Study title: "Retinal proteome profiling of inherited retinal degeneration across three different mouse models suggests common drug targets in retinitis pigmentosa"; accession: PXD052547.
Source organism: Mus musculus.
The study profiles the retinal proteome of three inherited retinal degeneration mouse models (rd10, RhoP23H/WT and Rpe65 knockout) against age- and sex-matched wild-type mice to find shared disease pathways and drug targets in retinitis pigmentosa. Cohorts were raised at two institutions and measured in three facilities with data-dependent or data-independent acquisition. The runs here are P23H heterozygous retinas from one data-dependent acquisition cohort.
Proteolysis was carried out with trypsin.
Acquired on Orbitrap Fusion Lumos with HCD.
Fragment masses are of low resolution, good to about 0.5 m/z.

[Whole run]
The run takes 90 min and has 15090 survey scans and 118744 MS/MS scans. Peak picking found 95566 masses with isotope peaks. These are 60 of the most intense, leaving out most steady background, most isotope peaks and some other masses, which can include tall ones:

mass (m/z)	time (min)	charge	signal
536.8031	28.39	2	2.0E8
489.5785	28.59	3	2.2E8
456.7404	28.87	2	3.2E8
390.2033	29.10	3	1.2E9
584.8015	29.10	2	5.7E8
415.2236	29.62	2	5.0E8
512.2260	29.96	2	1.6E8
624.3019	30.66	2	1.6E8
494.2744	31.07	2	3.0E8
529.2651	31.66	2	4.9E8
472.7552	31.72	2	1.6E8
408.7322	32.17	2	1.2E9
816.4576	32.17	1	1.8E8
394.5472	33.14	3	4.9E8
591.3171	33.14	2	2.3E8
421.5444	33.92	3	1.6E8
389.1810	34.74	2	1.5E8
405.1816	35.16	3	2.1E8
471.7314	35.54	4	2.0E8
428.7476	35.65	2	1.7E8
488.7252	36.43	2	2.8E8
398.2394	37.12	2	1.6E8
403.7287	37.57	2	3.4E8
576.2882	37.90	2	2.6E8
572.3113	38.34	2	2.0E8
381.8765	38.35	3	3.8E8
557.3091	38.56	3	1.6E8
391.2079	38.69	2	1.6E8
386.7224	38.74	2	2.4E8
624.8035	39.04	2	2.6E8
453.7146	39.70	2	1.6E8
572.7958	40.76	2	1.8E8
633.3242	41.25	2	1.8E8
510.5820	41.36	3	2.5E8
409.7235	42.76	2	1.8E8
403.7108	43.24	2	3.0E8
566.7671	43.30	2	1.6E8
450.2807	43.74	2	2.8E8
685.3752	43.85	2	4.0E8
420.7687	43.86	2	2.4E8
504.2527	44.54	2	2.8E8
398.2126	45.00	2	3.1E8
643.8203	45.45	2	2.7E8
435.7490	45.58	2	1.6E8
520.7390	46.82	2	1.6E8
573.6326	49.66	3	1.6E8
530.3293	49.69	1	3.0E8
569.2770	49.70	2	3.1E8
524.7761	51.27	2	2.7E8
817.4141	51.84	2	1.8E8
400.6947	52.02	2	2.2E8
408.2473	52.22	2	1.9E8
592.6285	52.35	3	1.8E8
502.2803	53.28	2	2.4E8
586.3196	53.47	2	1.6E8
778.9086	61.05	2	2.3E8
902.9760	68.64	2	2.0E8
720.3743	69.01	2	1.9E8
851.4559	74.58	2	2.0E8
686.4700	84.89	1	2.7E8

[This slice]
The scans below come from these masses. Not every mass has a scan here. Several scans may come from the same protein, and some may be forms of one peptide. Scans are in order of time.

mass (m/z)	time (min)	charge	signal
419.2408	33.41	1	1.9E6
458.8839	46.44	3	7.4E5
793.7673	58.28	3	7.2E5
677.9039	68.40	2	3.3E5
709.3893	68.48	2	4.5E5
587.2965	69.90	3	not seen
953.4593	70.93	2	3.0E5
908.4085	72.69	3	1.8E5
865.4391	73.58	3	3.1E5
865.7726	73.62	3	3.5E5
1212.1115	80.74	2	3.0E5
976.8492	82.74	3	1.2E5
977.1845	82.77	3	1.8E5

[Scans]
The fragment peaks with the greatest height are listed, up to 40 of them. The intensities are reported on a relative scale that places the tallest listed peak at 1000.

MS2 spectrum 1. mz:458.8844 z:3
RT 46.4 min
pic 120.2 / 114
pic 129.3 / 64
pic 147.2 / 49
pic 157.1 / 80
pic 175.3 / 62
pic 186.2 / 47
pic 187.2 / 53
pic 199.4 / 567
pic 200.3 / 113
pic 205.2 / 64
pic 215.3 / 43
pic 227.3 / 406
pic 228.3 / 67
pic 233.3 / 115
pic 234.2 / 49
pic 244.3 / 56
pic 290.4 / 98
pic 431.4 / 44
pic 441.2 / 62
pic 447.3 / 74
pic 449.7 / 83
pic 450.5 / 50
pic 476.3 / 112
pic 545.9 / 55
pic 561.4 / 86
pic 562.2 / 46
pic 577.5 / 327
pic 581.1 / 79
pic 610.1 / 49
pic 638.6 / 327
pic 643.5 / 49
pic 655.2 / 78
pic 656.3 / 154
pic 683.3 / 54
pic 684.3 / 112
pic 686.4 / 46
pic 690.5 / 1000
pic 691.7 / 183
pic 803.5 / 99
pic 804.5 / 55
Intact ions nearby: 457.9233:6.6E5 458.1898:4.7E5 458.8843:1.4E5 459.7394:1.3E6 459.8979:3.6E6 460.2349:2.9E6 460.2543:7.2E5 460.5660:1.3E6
Ion assignments: 175.3 is y(1)+, 290.4 is y(2)+, 476.3 is y(3)+, 577.5 is y(4)+
Call: QAAPDSLDTWN(deam)R
Chance of being right: 30%
Source protein: Protein prune homolog 2 (Prune2, Q52KR3), if the peptide is right

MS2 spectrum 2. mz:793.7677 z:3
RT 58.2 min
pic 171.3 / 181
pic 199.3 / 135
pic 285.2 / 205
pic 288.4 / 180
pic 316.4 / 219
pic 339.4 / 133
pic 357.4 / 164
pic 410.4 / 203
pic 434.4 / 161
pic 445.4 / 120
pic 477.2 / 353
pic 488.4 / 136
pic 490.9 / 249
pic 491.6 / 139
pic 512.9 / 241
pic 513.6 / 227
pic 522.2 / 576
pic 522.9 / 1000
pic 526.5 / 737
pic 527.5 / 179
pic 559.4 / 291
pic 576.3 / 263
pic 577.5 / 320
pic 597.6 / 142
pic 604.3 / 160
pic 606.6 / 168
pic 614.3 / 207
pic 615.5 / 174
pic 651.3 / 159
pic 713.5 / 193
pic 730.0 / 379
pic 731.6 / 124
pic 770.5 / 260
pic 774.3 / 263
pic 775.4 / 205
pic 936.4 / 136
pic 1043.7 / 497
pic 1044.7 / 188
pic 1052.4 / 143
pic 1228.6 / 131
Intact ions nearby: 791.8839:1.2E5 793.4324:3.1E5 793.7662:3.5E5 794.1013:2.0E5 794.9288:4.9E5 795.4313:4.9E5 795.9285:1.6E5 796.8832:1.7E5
Ion assignments: 288.4 is y(2)+, 357.4 is b(6)++, 434.4 is b(8)++, 488.4 is y(4)+, 490.9 is b(9)++, 522.2 is y(10)++, 526.5 is b(10)++, 559.4 is y(5)+, 576.3 is b(11)++, 577.5 is y(11)-H2O++, 604.3 is b(12)++, 614.3 is b(5)+, 713.5 is b(6)+, 770.5 is b(7)+, 774.3 is y(7)+, 1043.7 is y(10)+, 1044.7 is y(10)+ isotope, 1228.6 is y(12)+
Call: YVIHTVGPIAVGQPTASQAAELR isolated at M+1
Chance of being right: 90%
Source protein: ADP-ribose glycohydrolase MACROD1 (Macrod1, Q922B1)

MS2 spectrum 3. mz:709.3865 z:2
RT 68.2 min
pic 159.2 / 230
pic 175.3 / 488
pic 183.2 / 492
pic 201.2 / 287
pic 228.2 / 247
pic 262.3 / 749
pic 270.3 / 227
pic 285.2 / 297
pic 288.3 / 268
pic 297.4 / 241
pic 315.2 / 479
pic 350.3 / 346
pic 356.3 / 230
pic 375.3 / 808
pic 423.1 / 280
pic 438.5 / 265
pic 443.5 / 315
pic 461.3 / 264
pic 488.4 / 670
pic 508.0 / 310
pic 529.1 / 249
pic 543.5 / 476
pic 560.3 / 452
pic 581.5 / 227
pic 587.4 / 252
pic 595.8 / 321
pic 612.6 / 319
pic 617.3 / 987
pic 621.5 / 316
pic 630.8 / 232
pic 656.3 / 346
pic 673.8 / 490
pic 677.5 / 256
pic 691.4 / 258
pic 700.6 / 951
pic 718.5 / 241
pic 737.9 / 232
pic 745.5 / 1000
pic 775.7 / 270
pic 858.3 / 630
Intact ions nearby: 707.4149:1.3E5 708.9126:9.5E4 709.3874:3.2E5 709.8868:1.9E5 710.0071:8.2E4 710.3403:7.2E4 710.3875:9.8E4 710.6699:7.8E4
Ion assignments: 159.2 is b(2)+, 175.3 is y(1)+, 228.2 is b(3)-H2O+, 262.3 is y(2)+, 315.2 is b(4)-H2O+, 375.3 is y(3)+, 461.3 is b(5)+, 488.4 is y(4)+, 543.5 is y(9)++, 560.3 is b(6)+, 617.3 is y(5)+, 630.8 is y(11)++, 700.6 is parent-H2O++, 745.5 is y(6)+, 858.3 is y(7)+
Call: ASSSQVLQELLSR
Chance of being right: 99%
Source protein: Tenascin-R (Tnr, Q8BYI9)

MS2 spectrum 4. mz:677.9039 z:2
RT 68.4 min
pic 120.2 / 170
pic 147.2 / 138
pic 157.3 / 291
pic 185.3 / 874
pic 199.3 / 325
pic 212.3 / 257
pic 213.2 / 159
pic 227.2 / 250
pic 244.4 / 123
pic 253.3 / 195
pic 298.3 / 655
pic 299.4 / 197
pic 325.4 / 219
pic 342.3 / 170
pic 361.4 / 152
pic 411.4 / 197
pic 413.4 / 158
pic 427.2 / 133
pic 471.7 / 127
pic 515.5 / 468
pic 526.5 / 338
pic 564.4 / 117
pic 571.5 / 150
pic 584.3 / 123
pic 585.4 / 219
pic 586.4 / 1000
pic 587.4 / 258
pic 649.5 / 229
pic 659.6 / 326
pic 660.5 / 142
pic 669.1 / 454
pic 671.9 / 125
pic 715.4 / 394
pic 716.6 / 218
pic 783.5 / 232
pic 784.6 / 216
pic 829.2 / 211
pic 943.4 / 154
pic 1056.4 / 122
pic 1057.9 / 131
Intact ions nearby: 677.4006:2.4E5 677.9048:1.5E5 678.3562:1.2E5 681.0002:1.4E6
Ion assignments: 147.2 is y(1)+, 157.3 is a(2)+, 185.3 is b(2)+, 298.3 is b(3)+, 361.4 is y(3)+, 411.4 is b(4)+, 526.5 is b(5)+, 585.4 is y(10)++, 586.4 is y(5)+, 587.4 is y(5)+ isotope, 715.4 is y(6)+, 943.4 is y(8)+
Call: IAILDIEPQTLK isolated at M+1
Chance of being right: 90%
Source protein: 55 kDa erythrocyte membrane protein (Mpp1, P70290)

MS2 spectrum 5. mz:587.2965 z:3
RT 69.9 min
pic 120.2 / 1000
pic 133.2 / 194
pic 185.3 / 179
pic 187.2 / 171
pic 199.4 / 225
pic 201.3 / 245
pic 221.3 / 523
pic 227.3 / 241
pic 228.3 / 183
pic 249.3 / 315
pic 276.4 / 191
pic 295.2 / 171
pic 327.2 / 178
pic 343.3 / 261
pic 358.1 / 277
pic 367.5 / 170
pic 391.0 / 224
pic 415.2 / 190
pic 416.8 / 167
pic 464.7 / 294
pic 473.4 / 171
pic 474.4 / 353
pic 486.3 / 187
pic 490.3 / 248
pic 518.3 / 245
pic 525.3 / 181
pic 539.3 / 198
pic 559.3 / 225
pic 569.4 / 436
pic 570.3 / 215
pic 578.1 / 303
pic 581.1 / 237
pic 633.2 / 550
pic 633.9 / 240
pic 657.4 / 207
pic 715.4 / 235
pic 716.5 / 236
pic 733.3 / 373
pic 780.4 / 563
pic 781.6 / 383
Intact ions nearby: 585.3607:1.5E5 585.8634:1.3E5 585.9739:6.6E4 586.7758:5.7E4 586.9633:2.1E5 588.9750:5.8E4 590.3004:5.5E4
Ion assignments: none made
Call: no peptide assigned

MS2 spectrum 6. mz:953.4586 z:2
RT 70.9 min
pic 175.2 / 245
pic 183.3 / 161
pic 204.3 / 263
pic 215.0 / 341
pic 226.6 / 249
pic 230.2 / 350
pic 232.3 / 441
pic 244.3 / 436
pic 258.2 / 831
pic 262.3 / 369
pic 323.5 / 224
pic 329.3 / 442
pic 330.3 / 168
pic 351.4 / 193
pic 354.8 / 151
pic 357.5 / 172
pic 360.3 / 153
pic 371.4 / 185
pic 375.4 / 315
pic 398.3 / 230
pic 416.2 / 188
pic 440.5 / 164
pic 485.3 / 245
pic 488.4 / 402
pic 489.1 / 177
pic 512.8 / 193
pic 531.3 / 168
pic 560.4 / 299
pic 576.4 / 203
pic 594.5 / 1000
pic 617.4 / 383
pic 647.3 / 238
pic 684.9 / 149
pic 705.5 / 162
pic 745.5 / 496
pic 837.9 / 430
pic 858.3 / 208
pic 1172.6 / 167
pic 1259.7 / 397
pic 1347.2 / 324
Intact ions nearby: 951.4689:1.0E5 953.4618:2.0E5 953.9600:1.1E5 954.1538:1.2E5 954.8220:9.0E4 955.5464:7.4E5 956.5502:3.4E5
Against scan 3, this peptide measures about 488.14 Da heavier. The peaks in common include that scan's y(1)+, y(2)+, y(3)+, y(4)+, y(5)+, y(6)+ and y(7)+. Moved by the same mass: scan 3's b(2)+ to 647.3 (b(6)+ here).
Ion assignments: 175.2 is y(1)+, 204.3 is a(2)+, 232.3 is b(2)+, 262.3 is y(2)+, 329.3 is b(3)+, 375.4 is y(3)+, 488.4 is y(4)+, 489.1 is b(4)+, 560.4 is b(5)+, 617.4 is y(5)+, 647.3 is b(6)+, 745.5 is y(6)+, 837.9 is y(15)++, 858.3 is y(7)+, 1172.6 is y(10)+, 1259.7 is y(11)+
Call: AC(cam)PC(cam)ASSSQVLQELLSR
Chance of being right: 99%
Source protein: Tenascin-R (Tnr, Q8BYI9)

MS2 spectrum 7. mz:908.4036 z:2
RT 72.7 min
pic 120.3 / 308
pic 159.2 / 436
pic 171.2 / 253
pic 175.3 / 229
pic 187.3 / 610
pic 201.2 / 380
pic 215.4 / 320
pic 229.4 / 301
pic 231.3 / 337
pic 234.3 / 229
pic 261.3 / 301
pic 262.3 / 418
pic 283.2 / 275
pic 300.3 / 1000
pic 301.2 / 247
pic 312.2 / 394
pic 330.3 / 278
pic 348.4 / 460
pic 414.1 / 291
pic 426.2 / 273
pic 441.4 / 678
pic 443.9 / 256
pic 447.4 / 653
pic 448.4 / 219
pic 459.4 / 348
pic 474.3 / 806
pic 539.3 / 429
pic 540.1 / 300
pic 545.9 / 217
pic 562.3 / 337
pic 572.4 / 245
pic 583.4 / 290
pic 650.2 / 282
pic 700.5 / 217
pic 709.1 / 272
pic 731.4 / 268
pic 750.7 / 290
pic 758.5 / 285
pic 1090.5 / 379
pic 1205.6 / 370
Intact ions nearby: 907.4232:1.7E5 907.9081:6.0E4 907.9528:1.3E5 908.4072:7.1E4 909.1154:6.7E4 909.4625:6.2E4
Ion assignments: 120.3 is Imm-F, 201.2 is a(2)+, 229.4 is b(2)+, 234.3 is y(2)+, 312.2 is b(3)-H2O+, 330.3 is b(3)+, 348.4 is y(3)+, 441.4 is b(4)-H2O+, 447.4 is y(4)+, 448.4 is y(4)+ isotope, 459.4 is b(4)+, 562.3 is y(5)+, 572.4 is b(5)+, 700.5 is b(6)+
Call: DLTEIQC(cam)DMFDVNSK isolated at M+1
Chance of being right: 99%
Source protein: Microtubule-actin cross-linking factor 1, isoforms 1/2/3/4 (Macf1, Q9QXZ0)

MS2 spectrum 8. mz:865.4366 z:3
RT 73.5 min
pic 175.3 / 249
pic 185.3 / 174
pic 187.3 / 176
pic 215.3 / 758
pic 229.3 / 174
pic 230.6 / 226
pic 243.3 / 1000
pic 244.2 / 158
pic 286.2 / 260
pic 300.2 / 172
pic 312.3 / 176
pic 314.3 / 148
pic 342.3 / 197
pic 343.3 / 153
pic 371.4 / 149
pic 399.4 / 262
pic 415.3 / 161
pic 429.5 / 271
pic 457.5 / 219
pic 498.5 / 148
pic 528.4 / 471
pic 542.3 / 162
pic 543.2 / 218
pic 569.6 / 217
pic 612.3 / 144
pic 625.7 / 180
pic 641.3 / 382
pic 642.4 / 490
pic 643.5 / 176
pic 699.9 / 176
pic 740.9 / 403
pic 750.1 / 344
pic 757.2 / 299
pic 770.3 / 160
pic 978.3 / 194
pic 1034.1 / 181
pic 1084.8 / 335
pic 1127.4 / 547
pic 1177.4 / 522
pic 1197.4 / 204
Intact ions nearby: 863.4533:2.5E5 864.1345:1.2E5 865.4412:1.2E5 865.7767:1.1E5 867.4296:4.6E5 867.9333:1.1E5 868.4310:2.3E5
Ion assignments: 175.3 is y(1)+, 215.3 is a(2)+, 229.3 is b(4)++, 243.3 is b(2)+, 312.3 is y(2)+, 314.3 is a(3)+, 342.3 is b(3)+, 457.5 is b(4)+ or y(8)++, 528.4 is b(5)+, 543.2 is y(11)++, 641.3 is b(6)+, 642.4 is y(5)+, 643.5 is y(5)+ isotope, 1034.1 is y(21)++, 1084.8 is y(11)+, 1127.4 is y(23)++, 1197.4 is y(12)+ or b(12)+
Call: LEVDAIVNAANSSLLGGGGVDGC(cam)IHR
Chance of being right: 90%
Source protein: ADP-ribose glycohydrolase MACROD1 (Macrod1, Q922B1)

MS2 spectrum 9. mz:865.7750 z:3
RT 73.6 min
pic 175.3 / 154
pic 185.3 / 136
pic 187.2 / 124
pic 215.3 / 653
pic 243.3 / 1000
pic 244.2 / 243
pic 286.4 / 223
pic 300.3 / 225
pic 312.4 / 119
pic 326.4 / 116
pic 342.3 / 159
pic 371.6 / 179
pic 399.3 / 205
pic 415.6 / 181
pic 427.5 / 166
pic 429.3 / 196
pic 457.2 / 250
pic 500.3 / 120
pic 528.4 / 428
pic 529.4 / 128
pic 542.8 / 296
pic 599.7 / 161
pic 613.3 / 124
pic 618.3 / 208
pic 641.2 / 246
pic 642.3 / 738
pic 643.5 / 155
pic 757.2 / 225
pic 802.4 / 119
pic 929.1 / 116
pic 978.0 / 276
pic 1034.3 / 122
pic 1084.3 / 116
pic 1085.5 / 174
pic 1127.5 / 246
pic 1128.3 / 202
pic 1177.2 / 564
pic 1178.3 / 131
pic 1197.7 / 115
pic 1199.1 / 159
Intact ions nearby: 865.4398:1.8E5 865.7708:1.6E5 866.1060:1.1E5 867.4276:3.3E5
Ion assignments: 175.3 is y(1)+, 215.3 is a(2)+, 243.3 is b(2)+, 342.3 is b(3)+, 457.2 is b(4)+, 500.3 is a(5)+, 528.4 is b(5)+, 529.4 is b(5)+ isotope, 542.8 is y(11)++, 641.2 is b(6)+, 642.3 is y(5)+, 757.2 is y(6)+, 1084.3 is y(11)+, 1127.5 is y(23)++, 1177.2 is y(24)++, 1197.7 is y(12)+
Call: LEVDAIVNAAN(deam)SSLLGGGGVDGC(cam)IHR
Chance of being right: 20%
Close rivals: LEVDAIVN(deam)AANSSLLGGGGVDGC(cam)IHR (20%)
The site of the modification is ambiguous.
Source protein: ADP-ribose glycohydrolase MACROD1 (Macrod1, Q922B1), if the peptide is right

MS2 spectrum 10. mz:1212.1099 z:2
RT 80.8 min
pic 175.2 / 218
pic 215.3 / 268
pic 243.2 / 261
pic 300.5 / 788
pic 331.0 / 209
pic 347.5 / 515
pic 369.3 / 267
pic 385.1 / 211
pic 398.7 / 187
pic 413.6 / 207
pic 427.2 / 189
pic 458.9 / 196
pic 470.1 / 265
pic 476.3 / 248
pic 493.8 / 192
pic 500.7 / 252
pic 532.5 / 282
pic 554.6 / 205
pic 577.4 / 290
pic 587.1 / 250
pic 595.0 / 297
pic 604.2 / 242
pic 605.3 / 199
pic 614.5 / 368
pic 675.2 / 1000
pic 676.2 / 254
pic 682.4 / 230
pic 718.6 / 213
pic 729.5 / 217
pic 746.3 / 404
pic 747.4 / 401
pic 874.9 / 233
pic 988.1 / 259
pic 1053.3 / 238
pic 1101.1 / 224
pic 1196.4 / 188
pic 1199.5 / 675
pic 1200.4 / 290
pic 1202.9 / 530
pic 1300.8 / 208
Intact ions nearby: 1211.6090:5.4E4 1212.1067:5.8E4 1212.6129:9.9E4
Ion assignments: 175.2 is y(1)+, 215.3 is a(2)+, 243.2 is b(2)+, 300.5 is b(3)+, 347.5 is y(3)+, 476.3 is y(4)+, 604.2 is y(5)+, 675.2 is y(6)+, 676.2 is y(6)+ isotope, 729.5 is y(7)-NH3+, 746.3 is y(7)+, 1053.3 is y(19)-H2O++, 1199.5 is y(11)+, 1200.4 is y(11)+ isotope, 1202.9 is parent-H2O++, 1300.8 is y(12)+
Call: LEGLSENTDYTVLLQAAQEATR isolated at M+1
Chance of being right: 85%
Source protein: Tenascin-R (Tnr, Q8BYI9)

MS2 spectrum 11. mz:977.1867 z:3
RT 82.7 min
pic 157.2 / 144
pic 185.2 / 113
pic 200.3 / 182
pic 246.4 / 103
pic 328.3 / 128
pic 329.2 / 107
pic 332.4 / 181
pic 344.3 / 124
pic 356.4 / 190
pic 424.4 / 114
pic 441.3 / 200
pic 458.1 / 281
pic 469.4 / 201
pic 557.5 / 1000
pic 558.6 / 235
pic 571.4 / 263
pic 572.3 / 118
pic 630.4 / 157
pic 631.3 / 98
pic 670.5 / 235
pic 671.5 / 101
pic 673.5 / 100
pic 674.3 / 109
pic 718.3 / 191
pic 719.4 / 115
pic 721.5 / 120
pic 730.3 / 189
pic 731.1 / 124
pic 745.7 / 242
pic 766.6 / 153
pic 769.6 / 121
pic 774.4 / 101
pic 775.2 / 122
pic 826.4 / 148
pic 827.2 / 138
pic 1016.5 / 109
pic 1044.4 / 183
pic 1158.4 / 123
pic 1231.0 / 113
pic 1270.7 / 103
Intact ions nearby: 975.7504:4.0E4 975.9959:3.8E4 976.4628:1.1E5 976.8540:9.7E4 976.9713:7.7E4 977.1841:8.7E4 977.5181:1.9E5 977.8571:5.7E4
Ion assignments: 157.2 is a(2)+, 185.2 is b(2)+, 246.4 is y(2)+, 328.3 is a(4)+, 356.4 is b(4)+, 441.3 is a(5)+, 469.4 is b(5)+, 557.5 is y(5)+, 558.6 is y(5)+ isotope, 670.5 is y(6)+, 671.5 is y(6)+ isotope, 721.5 is b(13)-H2O++, 730.3 is b(13)++, 769.6 is y(7)+, 774.4 is b(7)-H2O+, 826.4 is y(8)+, 1044.4 is y(10)+, 1231.0 is y(22)++, 1270.7 is y(12)+
Call: ALGNIC(cam)YDSHSLQAQLISMGVIPTLVK isolated at M+1
Chance of being right: 85%
Source protein: a variant or close relative of Rap1 GTPase-GDP dissociation stimulator 1 (Rap1gds1, E9Q912)

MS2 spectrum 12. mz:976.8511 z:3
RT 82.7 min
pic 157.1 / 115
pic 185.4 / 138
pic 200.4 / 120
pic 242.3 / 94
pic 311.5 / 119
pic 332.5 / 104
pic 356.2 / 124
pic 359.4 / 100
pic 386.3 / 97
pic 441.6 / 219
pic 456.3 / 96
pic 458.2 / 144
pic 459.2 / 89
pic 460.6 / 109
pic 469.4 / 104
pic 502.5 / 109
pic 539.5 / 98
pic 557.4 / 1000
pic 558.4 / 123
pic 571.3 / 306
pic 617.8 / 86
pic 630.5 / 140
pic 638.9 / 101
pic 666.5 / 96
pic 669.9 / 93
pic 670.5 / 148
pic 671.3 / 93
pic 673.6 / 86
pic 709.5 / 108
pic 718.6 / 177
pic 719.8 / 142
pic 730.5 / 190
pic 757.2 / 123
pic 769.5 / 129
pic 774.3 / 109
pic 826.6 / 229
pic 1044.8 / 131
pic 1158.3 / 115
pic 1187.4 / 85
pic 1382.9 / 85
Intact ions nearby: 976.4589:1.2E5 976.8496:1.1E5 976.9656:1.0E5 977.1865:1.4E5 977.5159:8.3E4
Ion assignments: 157.1 is a(2)+, 185.4 is b(2)+, 242.3 is b(3)+, 356.2 is b(4)+, 359.4 is y(3)+, 460.6 is y(4)+, 469.4 is b(5)+, 539.5 is y(5)-H2O+, 557.4 is y(5)+, 558.4 is y(5)+ isotope, 666.5 is b(12)++, 670.5 is y(6)+, 730.5 is b(13)++, 757.2 is b(14)-H2O++, 769.5 is y(7)+, 774.3 is b(7)-H2O+, 826.6 is y(8)+, 1044.8 is y(10)+, 1382.9 is b(26)-H2O++
Call: ALGNIC(cam)YDSHSLQAQLISMGVIPTLVK
Chance of being right: 99%
Source protein: a variant or close relative of Rap1 GTPase-GDP dissociation stimulator 1 (Rap1gds1, E9Q912)

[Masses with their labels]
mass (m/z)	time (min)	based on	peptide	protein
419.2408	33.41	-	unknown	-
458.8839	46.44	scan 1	QAAPDSLDTWN(deam)R (only a guess)	Prune2, if the peptide is right
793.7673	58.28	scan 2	YVIHTVGPIAVGQPTASQAAELR isolated at M+1	Macrod1
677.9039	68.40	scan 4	IAILDIEPQTLK isolated at M+1	Mpp1
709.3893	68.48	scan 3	ASSSQVLQELLSR	Tnr
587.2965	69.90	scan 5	unknown	-
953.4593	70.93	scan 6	AC(cam)PC(cam)ASSSQVLQELLSR	Tnr
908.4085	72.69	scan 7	DLTEIQC(cam)DMFDVNSK isolated at M+1	Macf1
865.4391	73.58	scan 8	LEVDAIVNAANSSLLGGGGVDGC(cam)IHR	Macrod1
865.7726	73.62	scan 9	LEVDAIVNAAN(deam)SSLLGGGGVDGC(cam)IHR (only a guess)	Macrod1, if the peptide is right
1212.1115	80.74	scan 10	LEGLSENTDYTVLLQAAQEATR isolated at M+1	Tnr
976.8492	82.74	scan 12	ALGNIC(cam)YDSHSLQAQLISMGVIPTLVK	a variant or close relative of Rap1gds1
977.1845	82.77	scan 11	ALGNIC(cam)YDSHSLQAQLISMGVIPTLVK isolated at M+1	a variant or close relative of Rap1gds1

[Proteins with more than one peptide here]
- Scans 2 and 8: 2 peptides of ADP-ribose glycohydrolase MACROD1 (Macrod1, Q922B1). These scans cover residues 162-187 and 220-242 of its 323 residues. Scan 9 may belong here too.
- Scans 3, 6 and 10: 3 peptides of Tenascin-R (Tnr, Q8BYI9). These scans cover residues 124-140 and 1096-1117 of its 1358 residues.